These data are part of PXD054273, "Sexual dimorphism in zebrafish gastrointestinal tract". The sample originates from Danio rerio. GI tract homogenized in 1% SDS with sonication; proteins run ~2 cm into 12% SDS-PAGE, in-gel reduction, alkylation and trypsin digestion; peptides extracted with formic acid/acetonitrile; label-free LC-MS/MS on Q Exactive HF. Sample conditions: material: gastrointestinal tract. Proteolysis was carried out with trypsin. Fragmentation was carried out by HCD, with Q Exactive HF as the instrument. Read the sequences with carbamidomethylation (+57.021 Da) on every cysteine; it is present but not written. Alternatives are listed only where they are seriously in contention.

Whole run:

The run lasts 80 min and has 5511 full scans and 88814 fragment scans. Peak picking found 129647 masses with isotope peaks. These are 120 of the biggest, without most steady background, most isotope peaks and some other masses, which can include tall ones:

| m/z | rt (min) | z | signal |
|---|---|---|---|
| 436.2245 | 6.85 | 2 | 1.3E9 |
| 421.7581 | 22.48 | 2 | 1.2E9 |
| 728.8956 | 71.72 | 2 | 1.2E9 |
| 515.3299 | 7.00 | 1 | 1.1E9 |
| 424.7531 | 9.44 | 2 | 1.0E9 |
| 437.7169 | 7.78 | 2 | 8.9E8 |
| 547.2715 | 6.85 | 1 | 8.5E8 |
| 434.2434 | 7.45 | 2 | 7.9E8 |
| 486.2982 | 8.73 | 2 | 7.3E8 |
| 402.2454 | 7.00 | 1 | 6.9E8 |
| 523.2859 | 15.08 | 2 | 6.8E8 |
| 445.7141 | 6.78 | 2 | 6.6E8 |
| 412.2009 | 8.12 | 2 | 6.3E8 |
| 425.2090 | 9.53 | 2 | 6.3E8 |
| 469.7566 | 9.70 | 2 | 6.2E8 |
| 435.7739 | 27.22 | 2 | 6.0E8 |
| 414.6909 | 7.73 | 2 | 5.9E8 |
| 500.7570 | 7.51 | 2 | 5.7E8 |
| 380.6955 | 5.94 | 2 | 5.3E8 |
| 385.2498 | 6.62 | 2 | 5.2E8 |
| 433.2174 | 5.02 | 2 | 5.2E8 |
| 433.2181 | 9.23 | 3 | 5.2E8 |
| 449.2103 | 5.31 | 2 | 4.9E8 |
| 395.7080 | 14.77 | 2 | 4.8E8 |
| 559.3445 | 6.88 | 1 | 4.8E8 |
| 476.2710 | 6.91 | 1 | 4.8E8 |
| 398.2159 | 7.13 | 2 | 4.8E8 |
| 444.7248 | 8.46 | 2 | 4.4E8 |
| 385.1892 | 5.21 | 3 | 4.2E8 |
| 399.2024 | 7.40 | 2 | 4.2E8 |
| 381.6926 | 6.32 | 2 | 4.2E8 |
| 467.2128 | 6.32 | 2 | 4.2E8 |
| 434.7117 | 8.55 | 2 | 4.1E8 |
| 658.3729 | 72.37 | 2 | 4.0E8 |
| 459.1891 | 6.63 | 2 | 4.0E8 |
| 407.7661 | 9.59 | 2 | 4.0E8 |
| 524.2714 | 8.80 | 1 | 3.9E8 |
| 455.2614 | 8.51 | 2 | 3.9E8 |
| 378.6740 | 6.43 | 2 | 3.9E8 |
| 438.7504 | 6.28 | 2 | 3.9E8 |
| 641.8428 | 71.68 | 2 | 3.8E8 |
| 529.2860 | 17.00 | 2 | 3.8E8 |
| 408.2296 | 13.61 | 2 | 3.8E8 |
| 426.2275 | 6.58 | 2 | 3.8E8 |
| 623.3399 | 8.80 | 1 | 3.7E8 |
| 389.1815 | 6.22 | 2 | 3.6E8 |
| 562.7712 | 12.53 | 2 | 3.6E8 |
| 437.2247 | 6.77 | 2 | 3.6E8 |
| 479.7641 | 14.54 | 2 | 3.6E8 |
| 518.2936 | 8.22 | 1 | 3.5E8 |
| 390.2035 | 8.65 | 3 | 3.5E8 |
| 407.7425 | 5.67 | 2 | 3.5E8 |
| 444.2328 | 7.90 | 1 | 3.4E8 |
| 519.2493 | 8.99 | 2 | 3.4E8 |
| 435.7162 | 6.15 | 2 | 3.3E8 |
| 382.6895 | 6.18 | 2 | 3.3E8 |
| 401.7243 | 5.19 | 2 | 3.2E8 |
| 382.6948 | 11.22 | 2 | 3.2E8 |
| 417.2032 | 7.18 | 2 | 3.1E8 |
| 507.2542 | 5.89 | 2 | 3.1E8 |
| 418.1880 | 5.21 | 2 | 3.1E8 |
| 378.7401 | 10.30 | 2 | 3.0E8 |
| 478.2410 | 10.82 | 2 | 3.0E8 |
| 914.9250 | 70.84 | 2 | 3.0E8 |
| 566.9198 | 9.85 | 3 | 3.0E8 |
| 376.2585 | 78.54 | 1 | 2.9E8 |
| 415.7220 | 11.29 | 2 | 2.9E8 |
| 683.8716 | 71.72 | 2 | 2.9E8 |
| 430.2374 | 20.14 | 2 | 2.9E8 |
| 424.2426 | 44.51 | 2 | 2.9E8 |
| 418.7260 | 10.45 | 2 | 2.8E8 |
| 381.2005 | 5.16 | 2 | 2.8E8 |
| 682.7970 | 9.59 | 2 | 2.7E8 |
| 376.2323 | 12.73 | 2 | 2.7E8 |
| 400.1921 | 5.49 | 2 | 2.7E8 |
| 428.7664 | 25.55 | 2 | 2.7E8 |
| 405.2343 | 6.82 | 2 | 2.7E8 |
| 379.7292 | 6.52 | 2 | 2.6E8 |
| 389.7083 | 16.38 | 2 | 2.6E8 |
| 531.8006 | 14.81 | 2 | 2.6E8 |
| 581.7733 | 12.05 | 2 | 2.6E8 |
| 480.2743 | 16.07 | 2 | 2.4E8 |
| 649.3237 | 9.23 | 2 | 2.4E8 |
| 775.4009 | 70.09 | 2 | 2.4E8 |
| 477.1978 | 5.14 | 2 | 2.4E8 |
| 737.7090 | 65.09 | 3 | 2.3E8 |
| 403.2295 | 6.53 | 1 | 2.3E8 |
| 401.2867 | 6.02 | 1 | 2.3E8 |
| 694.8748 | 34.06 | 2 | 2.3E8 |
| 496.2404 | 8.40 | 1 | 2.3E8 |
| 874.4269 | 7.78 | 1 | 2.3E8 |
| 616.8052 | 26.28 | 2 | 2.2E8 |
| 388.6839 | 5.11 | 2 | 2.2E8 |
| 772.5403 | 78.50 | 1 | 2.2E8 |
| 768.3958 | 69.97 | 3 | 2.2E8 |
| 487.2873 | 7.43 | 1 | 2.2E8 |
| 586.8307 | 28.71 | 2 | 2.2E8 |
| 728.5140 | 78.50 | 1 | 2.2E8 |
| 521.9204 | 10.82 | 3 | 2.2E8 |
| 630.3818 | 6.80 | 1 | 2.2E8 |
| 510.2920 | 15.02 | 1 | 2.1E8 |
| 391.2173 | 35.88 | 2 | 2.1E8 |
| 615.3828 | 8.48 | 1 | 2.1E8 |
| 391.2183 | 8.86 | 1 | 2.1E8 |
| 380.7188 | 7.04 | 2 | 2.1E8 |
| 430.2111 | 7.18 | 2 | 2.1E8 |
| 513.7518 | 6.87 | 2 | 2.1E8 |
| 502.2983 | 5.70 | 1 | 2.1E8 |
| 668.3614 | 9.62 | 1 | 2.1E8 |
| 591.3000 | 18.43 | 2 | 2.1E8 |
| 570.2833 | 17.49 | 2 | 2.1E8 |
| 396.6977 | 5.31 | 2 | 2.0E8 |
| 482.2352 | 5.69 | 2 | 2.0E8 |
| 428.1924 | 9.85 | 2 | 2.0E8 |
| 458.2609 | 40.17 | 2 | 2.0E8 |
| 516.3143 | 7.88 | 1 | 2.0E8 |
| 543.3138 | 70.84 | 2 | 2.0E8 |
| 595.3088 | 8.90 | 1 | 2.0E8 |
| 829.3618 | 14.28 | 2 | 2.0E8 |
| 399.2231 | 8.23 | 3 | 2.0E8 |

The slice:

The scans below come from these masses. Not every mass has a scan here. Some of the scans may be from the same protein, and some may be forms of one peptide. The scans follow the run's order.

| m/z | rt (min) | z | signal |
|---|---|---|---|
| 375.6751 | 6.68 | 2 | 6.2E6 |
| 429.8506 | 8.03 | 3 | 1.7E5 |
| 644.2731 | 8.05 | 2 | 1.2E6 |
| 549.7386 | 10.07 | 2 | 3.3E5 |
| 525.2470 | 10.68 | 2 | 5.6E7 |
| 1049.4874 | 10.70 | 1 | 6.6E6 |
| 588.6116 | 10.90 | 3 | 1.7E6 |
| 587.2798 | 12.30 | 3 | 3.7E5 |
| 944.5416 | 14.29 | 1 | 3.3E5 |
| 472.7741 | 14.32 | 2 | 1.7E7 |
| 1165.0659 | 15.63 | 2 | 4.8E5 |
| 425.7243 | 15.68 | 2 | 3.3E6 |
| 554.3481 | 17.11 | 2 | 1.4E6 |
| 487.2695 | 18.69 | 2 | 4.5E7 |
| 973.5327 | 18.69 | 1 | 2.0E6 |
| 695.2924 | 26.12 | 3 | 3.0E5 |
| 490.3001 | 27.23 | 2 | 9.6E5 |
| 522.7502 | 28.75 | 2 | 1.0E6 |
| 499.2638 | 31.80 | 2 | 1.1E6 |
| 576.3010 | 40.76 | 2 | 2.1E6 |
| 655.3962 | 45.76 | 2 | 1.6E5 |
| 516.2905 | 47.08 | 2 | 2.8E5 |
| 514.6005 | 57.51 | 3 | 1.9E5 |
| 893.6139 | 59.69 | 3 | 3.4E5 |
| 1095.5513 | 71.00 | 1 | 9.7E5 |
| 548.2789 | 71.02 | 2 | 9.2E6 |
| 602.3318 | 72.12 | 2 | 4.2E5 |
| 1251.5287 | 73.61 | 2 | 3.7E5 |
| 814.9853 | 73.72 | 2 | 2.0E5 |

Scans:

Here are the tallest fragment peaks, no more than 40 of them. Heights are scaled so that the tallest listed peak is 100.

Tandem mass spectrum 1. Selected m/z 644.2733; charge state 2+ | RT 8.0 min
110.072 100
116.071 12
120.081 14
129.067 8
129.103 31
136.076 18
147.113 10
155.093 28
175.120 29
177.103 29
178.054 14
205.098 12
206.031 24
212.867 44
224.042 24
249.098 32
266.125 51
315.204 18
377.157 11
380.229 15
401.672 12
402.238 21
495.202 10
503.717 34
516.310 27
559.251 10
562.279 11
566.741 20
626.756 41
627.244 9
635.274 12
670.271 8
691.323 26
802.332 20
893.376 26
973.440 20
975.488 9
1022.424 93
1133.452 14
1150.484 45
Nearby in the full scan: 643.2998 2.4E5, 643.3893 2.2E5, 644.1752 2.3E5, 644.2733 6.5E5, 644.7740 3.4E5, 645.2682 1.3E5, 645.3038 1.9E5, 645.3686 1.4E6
Candidate: HQESDECLNR (confident, 99%)
Labelled peaks: immonium H = 110.07 | y1 = 175.12 | b2-NH3 = 249.10 | b2 = 266.13 | b3-H2O = 377.16 | y4 = 562.28 | y9-H2O²⁺ = 566.74 | precursor-H2O²⁺ = 635.27 | y5 = 691.32 | y7 = 893.38 | y8 = 1022.42 | y9-NH3 = 1133.45 | y9 = 1150.48

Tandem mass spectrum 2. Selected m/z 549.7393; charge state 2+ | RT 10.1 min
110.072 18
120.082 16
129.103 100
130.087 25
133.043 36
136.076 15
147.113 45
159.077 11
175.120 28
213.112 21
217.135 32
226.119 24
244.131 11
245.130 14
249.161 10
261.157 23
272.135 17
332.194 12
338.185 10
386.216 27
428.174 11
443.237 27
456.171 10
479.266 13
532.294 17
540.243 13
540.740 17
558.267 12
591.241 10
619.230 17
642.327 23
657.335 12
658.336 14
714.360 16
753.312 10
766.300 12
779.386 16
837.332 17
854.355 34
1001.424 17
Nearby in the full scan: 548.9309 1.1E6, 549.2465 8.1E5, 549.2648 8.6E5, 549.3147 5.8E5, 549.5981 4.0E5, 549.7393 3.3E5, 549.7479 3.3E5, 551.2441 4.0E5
Candidate: PFTCTQCGK (fairly confident, 85%); alternatively PFSCDKCGK (doubtful, 10%)
Labelled peaks under the best match: immonium F = 120.08 | y1-H2O = 129.10 | y1-NH3 = 130.09 | immonium C(cam) = 133.04 | y1 = 147.11 | a2 = 217.14 | b2 = 245.13 | precursor-H2O²⁺ = 540.74 | y6 = 753.31 | y7-NH3 = 837.33 | y7 = 854.36 | y8 = 1001.42

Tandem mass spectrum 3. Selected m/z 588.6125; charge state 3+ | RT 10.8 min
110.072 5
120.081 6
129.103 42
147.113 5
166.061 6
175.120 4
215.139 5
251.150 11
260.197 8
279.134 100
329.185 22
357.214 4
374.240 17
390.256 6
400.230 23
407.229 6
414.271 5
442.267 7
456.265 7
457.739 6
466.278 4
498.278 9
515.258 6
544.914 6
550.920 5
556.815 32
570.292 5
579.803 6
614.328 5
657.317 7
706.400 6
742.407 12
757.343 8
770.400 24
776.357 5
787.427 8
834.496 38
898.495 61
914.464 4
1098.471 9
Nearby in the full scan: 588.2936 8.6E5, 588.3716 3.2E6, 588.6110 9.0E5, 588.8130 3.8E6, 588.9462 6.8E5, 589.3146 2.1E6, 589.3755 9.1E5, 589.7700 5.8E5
Candidate: IHTGEKTFTCPQCGK (tentative, 45%); alternatively IHTGEKPFTCTQCGK (doubtful, 10%); alternatively LHTGEKPFTCTQCGK (doubtful, 5%); alternatively none of these (tentative, 40%)
Labelled peaks under the best match: immonium H = 110.07 | immonium F = 120.08 | y1-H2O = 129.10 | y1 = 147.11 | b2 = 251.15 | b8²⁺ = 457.74 | y14³⁺ = 550.92 | y13²⁺ = 757.34 | y9 = 1098.47
Apparently also in the isolation window: FNDGKVDPAGR [z=2] - y1 = 175.12 | y4 = 400.23 | y5 = 515.26 | y6 = 614.33 | b7 = 776.36 | y9 = 914.46

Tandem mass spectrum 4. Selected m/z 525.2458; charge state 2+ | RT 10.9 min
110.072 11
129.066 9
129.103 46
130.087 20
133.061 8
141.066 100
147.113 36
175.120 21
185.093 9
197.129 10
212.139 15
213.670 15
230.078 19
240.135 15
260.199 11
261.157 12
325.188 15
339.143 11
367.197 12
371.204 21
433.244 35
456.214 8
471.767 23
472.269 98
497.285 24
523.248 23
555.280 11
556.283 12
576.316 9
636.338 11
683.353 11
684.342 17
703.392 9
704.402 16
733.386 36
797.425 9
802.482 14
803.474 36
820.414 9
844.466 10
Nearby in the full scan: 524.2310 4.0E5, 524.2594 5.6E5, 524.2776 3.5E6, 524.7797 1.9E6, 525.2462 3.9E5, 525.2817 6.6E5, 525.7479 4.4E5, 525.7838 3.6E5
Candidate: DNSPLSSSSR (confident, 99%)
Labelled peaks: y1 = 175.12 | b2 = 230.08 | y7²⁺ = 367.20 | y5 = 523.25 | y6 = 636.34 | y7 = 733.39 | y8 = 820.41

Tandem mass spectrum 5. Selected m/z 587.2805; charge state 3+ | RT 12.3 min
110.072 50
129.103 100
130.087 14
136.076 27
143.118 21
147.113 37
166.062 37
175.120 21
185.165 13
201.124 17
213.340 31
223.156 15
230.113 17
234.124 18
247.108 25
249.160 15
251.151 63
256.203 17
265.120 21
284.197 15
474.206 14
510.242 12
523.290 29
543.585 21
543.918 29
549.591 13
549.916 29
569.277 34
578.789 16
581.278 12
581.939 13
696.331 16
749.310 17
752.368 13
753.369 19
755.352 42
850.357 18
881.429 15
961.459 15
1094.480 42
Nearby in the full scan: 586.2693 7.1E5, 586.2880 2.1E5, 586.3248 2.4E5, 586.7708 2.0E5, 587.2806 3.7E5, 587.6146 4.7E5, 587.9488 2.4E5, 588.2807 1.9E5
Candidate: IHTGEKPFPCTQCGK (leaning, 65%); alternatively IHTGEKPFTCPQCGK (doubtful, 25%); alternatively none of these (doubtful, 10%)
Labelled peaks under the best match: immonium H = 110.07 | y1-H2O = 129.10 | y1-NH3 = 130.09 | y1 = 147.11 | a2 = 223.16 | b2 = 251.15 | precursor-H2O³⁺ = 581.28 | y13²⁺ = 755.35 | y7 = 850.36 | y9 = 1094.48

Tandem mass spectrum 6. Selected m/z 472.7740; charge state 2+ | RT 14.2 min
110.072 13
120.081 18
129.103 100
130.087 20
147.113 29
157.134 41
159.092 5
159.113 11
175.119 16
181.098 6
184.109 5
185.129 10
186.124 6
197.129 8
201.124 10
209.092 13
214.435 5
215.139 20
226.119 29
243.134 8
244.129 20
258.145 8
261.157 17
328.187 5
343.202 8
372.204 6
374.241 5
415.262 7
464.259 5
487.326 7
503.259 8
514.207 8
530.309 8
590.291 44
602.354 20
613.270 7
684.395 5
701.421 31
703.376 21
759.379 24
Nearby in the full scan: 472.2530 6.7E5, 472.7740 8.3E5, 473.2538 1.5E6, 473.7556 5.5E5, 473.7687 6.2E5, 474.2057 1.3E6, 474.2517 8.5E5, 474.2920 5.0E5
Candidate: DKVDILNK (confident, 99%)
Labelled peaks: y1-H2O = 129.10 | y1-NH3 = 130.09 | y1 = 147.11 | b2-H2O = 226.12 | b2 = 244.13 | y2 = 261.16 | VDI internal = 328.19 | b3 = 343.20 | y3 = 374.24 | y7²⁺ = 415.26 | precursor-NH3²⁺ = 464.26 | y4 = 487.33 | y5 = 602.35 | b6 = 684.40 | y6 = 701.42

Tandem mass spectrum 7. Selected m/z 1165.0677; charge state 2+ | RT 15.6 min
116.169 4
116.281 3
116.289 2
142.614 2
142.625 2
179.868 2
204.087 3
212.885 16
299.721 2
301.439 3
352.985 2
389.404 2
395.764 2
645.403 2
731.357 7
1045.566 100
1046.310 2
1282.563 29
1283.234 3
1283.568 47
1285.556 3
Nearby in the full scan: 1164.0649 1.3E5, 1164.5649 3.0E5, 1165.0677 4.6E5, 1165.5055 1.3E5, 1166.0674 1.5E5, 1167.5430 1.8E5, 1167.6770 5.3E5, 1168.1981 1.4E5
Candidate: not identified

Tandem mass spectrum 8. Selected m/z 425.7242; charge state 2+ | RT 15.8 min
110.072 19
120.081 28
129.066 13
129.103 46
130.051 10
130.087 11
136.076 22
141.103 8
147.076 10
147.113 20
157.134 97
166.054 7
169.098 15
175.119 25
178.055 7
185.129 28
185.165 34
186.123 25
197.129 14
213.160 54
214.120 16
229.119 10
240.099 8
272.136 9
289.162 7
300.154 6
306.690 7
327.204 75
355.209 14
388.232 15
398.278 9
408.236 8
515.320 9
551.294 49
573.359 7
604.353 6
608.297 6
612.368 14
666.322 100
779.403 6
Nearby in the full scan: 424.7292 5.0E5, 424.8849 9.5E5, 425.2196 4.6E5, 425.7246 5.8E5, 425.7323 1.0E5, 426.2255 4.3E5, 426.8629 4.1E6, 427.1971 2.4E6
Candidate: ALDYVNR (confident, 99%)
Labelled peaks: immonium Y = 136.08 | a2 = 157.13 | y1 = 175.12 | b2 = 185.13 | VN-CO internal = 186.12 | VN internal = 214.12 | LD internal = 229.12 | y2-NH3 = 272.14 | y2 = 289.16 | b3 = 300.15 | y3 = 388.23 | y4 = 551.29 | y5 = 666.32 | y6 = 779.40

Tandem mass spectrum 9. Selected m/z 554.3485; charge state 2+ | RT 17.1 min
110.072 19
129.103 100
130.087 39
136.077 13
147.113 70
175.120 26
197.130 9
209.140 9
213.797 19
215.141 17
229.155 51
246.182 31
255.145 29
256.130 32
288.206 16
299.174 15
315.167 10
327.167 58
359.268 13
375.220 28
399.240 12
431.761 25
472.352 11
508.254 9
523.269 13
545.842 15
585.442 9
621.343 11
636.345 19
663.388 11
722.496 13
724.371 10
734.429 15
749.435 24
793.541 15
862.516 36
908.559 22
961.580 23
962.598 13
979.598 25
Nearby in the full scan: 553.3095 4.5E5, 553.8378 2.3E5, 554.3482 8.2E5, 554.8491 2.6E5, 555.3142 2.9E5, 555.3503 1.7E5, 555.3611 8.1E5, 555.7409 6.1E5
Candidate: KADAHLLLVK (confident, 99%)
Labelled peaks: immonium H = 110.07 | y1-H2O = 129.10 | y1-NH3 = 130.09 | y1 = 147.11 | y2-NH3 = 229.16 | y2 = 246.18 | b3 = 315.17 | y3 = 359.27 | b7²⁺ = 375.22 | b8²⁺ = 431.76 | y4 = 472.35 | b5 = 523.27 | precursor-NH3²⁺ = 545.84 | y5 = 585.44 | b6 = 636.35 | y6 = 722.50 | b7 = 749.44 | y7 = 793.54 | b8 = 862.52 | y8 = 908.56 | b9 = 961.58 | y9 = 979.60

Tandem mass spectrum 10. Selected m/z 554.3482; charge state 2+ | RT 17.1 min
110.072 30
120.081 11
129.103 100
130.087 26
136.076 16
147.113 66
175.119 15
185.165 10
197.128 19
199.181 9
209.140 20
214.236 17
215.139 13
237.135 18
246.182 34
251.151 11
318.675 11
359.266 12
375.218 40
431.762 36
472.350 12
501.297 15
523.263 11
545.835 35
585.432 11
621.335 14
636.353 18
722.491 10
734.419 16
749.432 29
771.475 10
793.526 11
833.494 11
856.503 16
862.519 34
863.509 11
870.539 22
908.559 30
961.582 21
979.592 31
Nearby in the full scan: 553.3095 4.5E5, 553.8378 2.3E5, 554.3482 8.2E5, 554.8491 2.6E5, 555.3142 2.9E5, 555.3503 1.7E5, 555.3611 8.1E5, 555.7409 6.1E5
Same precursor as scan 9 and at about the same time. Recurring here: that scan's y2, y3, y4, y5, y6, y7, y8 and y9.
Candidate: KADAHLLLVK (confident, 99%)
Labelled peaks: immonium H = 110.07 | y1-H2O = 129.10 | y1-NH3 = 130.09 | y1 = 147.11 | y2 = 246.18 | HL internal = 251.15 | b6²⁺ = 318.68 | y3 = 359.27 | b7²⁺ = 375.22 | b8²⁺ = 431.76 | y4 = 472.35 | b5 = 523.26 | precursor-NH3²⁺ = 545.84 | y5 = 585.43 | b6 = 636.35 | y6 = 722.49 | b7 = 749.43 | y7 = 793.53 | b8 = 862.52 | y8 = 908.56 | b9 = 961.58 | y9 = 979.59

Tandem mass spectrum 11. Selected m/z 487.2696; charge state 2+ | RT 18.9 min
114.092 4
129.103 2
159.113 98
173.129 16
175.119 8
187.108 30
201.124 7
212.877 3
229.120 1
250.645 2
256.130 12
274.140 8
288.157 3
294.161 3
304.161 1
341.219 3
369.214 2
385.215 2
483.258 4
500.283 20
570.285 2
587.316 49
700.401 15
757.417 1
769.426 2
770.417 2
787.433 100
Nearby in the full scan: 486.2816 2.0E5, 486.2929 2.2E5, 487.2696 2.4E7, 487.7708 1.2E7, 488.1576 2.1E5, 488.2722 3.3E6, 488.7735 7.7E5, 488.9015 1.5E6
Candidate: SVSISPVER (confident, 99%)
Labelled peaks: a2 = 159.11 | SI-CO internal = 173.13 | y1 = 175.12 | b2 = 187.11 | SI internal = 201.12 | VE internal = 229.12 | y4²⁺ = 250.65 | b3-H2O = 256.13 | b3 = 274.14 | SIS internal = 288.16 | y5²⁺ = 294.16 | y2 = 304.16 | b4-H2O = 369.21 | y4-NH3 = 483.26 | y4 = 500.28 | y5-NH3 = 570.29 | y5 = 587.32 | y6 = 700.40 | y7-H2O = 769.43 | y7 = 787.43

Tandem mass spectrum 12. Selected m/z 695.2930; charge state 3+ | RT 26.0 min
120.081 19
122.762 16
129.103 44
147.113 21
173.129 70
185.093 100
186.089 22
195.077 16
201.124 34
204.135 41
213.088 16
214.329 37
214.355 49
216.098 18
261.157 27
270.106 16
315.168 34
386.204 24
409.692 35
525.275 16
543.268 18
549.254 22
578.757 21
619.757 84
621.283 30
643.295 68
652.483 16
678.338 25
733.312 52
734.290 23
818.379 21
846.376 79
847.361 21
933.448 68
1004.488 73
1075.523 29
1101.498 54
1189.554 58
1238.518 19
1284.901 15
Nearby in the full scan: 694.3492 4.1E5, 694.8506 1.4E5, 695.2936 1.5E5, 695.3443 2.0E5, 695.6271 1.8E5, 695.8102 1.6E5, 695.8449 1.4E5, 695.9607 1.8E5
Candidate: no peptide assigned

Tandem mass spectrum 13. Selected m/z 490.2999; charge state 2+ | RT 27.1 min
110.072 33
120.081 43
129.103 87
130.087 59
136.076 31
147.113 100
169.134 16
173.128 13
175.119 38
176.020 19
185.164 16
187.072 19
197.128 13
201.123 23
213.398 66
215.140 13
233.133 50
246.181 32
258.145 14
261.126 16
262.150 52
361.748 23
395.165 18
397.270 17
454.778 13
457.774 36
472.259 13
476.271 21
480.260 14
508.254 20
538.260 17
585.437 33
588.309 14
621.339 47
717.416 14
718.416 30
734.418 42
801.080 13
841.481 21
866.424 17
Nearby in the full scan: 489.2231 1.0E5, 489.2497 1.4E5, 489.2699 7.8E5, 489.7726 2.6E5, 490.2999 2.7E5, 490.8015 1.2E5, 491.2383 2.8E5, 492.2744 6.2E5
Relative to scan 10, the neutral mass is about 128.10 Da lighter. The peaks in common include that scan's y1, y2 and y5. Moved by the same mass: that scan's b5 to 395.17 (b4 here), b6 to 508.25 (b5 here), b7 to 621.34 (b6 here), b8 to 734.42 (b7 here).
Candidate: ADAHLLLVK (confident, 99%)
Labelled peaks: immonium H = 110.07 | y1-H2O = 129.10 | y1-NH3 = 130.09 | y1 = 147.11 | b2 = 187.07 | y2 = 246.18 | y6²⁺ = 361.75 | b4 = 395.17 | y7²⁺ = 397.27 | y8²⁺ = 454.78 | a5 = 480.26 | b5 = 508.25 | y5 = 585.44 | b6 = 621.34 | b7 = 734.42

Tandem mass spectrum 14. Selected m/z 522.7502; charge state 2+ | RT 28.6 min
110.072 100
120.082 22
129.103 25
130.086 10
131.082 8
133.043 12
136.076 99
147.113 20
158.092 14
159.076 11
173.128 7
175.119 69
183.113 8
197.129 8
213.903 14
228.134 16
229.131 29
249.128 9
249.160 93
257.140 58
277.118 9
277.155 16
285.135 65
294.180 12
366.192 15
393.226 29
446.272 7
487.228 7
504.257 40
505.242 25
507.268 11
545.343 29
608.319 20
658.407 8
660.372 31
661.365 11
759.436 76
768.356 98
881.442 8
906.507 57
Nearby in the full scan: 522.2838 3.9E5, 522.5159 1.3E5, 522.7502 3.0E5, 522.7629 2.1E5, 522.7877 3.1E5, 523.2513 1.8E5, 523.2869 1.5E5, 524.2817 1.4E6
Candidate: YICTAFNR (confident, 99%)
Labelled peaks: immonium F = 120.08 | immonium C(cam) = 133.04 | immonium Y = 136.08 | y1-NH3 = 158.09 | y1 = 175.12 | a2 = 249.16 | b2 = 277.16 | y4 = 507.27 | y5 = 608.32 | y6 = 768.36 | y7 = 881.44

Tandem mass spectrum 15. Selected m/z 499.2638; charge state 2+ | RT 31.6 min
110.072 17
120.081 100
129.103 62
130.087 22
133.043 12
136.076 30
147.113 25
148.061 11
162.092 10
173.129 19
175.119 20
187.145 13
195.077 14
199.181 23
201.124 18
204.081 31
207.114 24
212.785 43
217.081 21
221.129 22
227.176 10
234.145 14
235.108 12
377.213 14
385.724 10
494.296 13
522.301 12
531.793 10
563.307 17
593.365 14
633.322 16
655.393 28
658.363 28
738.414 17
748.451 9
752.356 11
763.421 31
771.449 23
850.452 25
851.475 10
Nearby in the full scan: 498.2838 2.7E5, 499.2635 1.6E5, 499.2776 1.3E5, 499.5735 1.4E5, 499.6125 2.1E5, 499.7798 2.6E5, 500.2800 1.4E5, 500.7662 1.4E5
Candidate: FSSLTLDSK (confident, 99%)
Labelled peaks: immonium F = 120.08 | y1-H2O = 129.10 | y1-NH3 = 130.09 | y1 = 147.11 | a2 = 207.11 | y2 = 234.15 | b2 = 235.11 | y5 = 563.31 | y7 = 763.42 | y8 = 850.45

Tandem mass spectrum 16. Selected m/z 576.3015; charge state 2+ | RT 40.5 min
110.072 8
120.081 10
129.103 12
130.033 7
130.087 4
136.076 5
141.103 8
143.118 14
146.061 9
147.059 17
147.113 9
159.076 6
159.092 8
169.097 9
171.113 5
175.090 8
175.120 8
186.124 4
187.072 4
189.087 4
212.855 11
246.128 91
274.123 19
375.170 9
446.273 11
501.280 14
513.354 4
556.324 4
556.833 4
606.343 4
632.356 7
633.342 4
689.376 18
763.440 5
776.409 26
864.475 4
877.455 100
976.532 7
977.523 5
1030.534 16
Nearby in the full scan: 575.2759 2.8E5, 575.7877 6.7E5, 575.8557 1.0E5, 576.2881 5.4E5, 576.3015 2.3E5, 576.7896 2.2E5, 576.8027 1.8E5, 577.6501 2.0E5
Candidate: GETTLQVFEK (leaning, 75%); alternatively DALYGSTPLSK (doubtful, 5%); alternatively none of these (doubtful, 20%)
Labelled peaks under the best match: immonium F = 120.08 | y1-H2O = 129.10 | y1-NH3 = 130.09 | y1 = 147.11 | a2 = 159.08 | b2 = 187.07 | y6 = 763.44 | y7 = 864.48

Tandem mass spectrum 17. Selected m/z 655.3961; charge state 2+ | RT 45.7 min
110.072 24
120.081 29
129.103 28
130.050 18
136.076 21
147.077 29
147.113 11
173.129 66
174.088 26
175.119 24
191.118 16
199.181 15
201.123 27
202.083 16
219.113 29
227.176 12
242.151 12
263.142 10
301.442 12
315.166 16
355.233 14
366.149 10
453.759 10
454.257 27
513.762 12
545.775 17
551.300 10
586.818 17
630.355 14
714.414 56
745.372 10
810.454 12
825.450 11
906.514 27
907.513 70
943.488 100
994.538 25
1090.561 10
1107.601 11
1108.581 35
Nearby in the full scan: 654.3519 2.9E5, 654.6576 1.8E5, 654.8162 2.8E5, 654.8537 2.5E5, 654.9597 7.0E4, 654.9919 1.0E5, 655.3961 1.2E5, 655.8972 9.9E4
Candidate: LLQLQPSVVQGK (fairly confident, 90%)
Labelled peaks: y1-H2O = 129.10 | y1 = 147.11 | a2 = 199.18 | b2 = 227.18 | y3-NH3 = 315.17 | b3 = 355.23 | y7 = 714.41 | y8-NH3 = 825.45

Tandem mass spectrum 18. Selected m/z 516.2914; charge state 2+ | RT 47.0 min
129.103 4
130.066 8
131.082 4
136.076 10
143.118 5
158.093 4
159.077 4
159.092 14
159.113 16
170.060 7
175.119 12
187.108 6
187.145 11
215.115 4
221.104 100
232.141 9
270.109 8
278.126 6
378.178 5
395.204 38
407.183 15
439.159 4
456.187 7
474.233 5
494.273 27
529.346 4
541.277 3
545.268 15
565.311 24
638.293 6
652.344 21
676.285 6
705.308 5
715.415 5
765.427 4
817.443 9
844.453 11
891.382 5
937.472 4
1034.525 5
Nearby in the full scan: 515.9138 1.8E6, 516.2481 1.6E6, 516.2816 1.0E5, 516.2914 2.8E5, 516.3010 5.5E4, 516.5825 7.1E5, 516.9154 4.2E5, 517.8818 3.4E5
Candidate: TLDELIATR (tentative, 40%); alternatively none of these (tentative, 60%)
Labelled peaks: y1-NH3 = 158.09 | y1 = 175.12 | a2 = 187.15 | y7 = 817.44

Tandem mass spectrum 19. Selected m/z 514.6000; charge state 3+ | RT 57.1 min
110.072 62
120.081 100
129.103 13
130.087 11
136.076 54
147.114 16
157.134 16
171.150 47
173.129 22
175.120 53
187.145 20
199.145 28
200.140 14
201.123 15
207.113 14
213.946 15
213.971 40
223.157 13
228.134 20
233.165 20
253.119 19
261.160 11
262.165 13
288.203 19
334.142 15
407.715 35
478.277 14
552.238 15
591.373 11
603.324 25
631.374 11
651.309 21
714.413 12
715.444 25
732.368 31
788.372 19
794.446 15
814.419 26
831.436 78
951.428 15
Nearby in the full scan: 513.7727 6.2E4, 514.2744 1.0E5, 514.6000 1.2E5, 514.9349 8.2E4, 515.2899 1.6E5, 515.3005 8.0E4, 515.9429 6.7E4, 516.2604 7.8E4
Candidate: HLNLIYHVDFDR (confident, 99%)
Labelled peaks: immonium H = 110.07 | immonium F = 120.08 | immonium Y = 136.08 | y1 = 175.12 | a2 = 223.16 | b4 = 478.28 | y4 = 552.24 | b5 = 591.37 | y5 = 651.31 | y6 = 788.37 | y7 = 951.43

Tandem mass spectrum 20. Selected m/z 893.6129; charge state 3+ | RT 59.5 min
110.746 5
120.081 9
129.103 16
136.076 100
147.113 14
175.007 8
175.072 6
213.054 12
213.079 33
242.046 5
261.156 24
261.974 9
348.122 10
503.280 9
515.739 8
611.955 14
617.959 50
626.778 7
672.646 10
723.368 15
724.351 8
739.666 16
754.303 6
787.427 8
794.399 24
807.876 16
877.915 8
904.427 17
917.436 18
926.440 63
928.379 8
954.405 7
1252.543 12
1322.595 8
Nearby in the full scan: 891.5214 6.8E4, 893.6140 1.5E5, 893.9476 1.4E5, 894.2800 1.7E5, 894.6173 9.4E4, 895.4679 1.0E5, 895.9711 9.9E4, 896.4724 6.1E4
Candidate: none found

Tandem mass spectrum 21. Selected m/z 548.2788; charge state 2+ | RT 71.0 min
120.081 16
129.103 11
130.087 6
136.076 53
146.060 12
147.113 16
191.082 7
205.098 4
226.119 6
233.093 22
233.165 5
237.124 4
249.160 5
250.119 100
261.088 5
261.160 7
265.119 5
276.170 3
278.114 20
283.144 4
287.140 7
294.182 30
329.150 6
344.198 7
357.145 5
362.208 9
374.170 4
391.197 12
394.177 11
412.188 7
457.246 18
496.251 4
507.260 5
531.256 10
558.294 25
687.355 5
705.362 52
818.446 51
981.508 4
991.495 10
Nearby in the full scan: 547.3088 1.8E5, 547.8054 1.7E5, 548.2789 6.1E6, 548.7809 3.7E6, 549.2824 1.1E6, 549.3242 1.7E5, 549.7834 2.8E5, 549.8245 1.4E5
Candidate: NYLFTYFK (confident, 99%)
Labelled peaks: immonium F = 120.08 | y1-H2O = 129.10 | y1-NH3 = 130.09 | immonium Y = 136.08 | y1 = 147.11 | LF-CO internal = 233.17 | TY-CO internal = 237.12 | a2 = 250.12 | b2-NH3 = 261.09 | LF internal = 261.16 | TY internal = 265.12 | y2-H2O = 276.17 | b2 = 278.11 | y2 = 294.18 | LFT-H2O internal = 344.20 | LFT internal = 362.21 | b3-NH3 = 374.17 | b3 = 391.20 | FTY-H2O internal = 394.18 | FTY internal = 412.19 | y3 = 457.25 | y4 = 558.29 | y5-H2O = 687.36 | y5 = 705.36 | y6 = 818.45 | y7 = 981.51

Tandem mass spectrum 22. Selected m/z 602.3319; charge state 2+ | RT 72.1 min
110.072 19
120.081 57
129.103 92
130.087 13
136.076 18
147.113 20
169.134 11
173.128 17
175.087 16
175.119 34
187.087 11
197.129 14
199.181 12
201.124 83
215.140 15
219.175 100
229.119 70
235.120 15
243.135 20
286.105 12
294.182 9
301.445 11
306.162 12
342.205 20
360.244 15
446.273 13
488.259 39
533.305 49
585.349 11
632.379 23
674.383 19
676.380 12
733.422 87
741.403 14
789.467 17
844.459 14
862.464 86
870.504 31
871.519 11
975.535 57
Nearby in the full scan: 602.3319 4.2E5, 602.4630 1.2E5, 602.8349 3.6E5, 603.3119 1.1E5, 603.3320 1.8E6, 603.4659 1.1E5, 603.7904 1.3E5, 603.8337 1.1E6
Candidate: DLLETVSALSR (confident, 99%)
Labelled peaks: y1 = 175.12 | a2 = 201.12 | LE-CO internal = 215.14 | b2 = 229.12 | LE internal = 243.14 | b3 = 342.21 | y4 = 446.27 | y5 = 533.31 | y6 = 632.38 | y7 = 733.42 | y8-H2O = 844.46 | y8 = 862.46

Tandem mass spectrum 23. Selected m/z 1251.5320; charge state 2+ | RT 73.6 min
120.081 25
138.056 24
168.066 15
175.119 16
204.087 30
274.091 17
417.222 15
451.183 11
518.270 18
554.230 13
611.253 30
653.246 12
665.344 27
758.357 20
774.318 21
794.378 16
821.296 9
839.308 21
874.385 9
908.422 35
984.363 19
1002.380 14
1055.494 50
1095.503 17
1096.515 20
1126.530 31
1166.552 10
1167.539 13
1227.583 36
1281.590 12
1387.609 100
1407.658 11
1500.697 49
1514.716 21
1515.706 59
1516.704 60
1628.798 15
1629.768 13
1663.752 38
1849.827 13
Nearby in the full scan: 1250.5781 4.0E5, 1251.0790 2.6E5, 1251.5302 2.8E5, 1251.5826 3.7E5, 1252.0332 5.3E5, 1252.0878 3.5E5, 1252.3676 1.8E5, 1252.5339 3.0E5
Candidate: SDFTDSGEYICTAFNEFTNQR (confident, 99%)
Labelled peaks: immonium F = 120.08 | y1 = 175.12 | y3 = 417.22 | b4 = 451.18 | y4 = 518.27 | b6 = 653.25 | y5 = 665.34 | y6 = 794.38 | b8-H2O = 821.30 | b8 = 839.31 | y7 = 908.42 | b9-H2O = 984.36 | b9 = 1002.38 | y8 = 1055.49 | y9 = 1126.53 | y10 = 1227.58 | y11 = 1387.61 | y12 = 1500.70 | y13 = 1663.75 | y15 = 1849.83

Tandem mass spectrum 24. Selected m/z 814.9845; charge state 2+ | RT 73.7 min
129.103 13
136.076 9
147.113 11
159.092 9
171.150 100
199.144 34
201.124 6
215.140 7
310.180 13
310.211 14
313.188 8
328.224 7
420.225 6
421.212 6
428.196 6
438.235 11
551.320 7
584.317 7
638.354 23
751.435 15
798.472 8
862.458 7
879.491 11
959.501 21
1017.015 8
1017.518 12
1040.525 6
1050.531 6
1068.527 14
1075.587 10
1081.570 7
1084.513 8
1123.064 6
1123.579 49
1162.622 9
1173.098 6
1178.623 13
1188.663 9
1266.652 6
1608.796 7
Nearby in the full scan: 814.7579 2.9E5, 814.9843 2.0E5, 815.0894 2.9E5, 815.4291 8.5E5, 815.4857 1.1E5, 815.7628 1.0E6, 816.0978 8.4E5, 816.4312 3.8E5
Candidate: LTLIINYGPDGVLIK (fairly confident, 90%)
Labelled peaks: y1-H2O = 129.10 | immonium Y = 136.08 | y1 = 147.11 | b2 = 215.14 | b3-H2O = 310.21 | b3 = 328.22 | y8 = 798.47 | y10 = 1075.59 | y11 = 1188.66

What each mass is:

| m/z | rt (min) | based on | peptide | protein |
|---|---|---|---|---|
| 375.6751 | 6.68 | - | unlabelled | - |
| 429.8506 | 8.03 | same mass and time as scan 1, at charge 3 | HQESDECLNR | lancl1 |
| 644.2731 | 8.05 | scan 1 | HQESDECLNR | lancl1 |
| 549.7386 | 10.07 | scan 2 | PFTCTQCGK | Uncharacterized protein isoform X1 (A0AC58JF21) |
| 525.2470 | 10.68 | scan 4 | DNSPLSSSSR | si:dkey-11o1.3 |
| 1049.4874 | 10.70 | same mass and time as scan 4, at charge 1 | DNSPLSSSSR | si:dkey-11o1.3 |
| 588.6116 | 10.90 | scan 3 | IHTGEKTFTCPQCGK (only a guess) | - |
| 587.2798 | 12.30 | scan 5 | IHTGEKPFPCTQCGK (uncertain) | - |
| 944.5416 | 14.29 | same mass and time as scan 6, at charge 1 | DKVDILNK | lta4h |
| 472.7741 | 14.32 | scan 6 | DKVDILNK | lta4h |
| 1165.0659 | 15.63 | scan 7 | unlabelled | - |
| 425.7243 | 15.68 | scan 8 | ALDYVNR | lancl1 |
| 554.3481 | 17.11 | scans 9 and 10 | KADAHLLLVK | si:dkey-11o1.3 |
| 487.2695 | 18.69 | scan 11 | SVSISPVER | si:dkey-11o1.3 |
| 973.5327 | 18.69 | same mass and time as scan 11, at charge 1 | SVSISPVER | si:dkey-11o1.3 |
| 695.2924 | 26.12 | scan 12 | unlabelled | - |
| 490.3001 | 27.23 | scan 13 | ADAHLLLVK | si:dkey-11o1.3 |
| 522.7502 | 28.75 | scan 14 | YICTAFNR | a variant or close relative of si:dkey-11o1.3 |
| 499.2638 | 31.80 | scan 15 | FSSLTLDSK | lta4h |
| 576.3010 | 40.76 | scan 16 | GETTLQVFEK (uncertain) | a variant or close relative of si:dkey-11o1.3, if the peptide is right |
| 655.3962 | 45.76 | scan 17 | LLQLQPSVVQGK | lancl1 |
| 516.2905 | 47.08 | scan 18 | TLDELIATR (only a guess) | vav2, if the peptide is right |
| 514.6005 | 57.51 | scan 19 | HLNLIYHVDFDR | lta4h |
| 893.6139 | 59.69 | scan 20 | unlabelled | - |
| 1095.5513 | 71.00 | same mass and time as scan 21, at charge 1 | NYLFTYFK | lta4h |
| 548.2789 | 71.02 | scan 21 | NYLFTYFK | lta4h |
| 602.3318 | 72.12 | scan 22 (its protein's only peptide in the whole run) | DLLETVSALSR | unc13d (rests on one peptide) |
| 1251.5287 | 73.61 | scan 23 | SDFTDSGEYICTAFNEFTNQR | si:dkey-11o1.3 |
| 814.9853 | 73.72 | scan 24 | LTLIINYGPDGVLIK | si:dkey-11o1.3 |

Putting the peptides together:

- Scans 1, 8 and 17: 3 peptides of Glutathione S-transferase LANCL1 (lancl1, Q90ZL2). These scans cover residues 90-96 and 129-150 of its 405 residues.
- Scans 4, 9, 10, 11, 13, 14, 23 and 24: 7 peptides of Cell adhesion molecule CEACAM6-like isoform X1 (si:dkey-11o1.3, A0AC58HJ93) or of its close relatives. Scan 16 may belong here too.
- Scans 6, 15, 19 and 21: 4 peptides of Leukotriene A(4) hydrolase (lta4h, Q6NUX4). These scans cover residues 20-31, 49-57 and 426-441 of its 611 residues.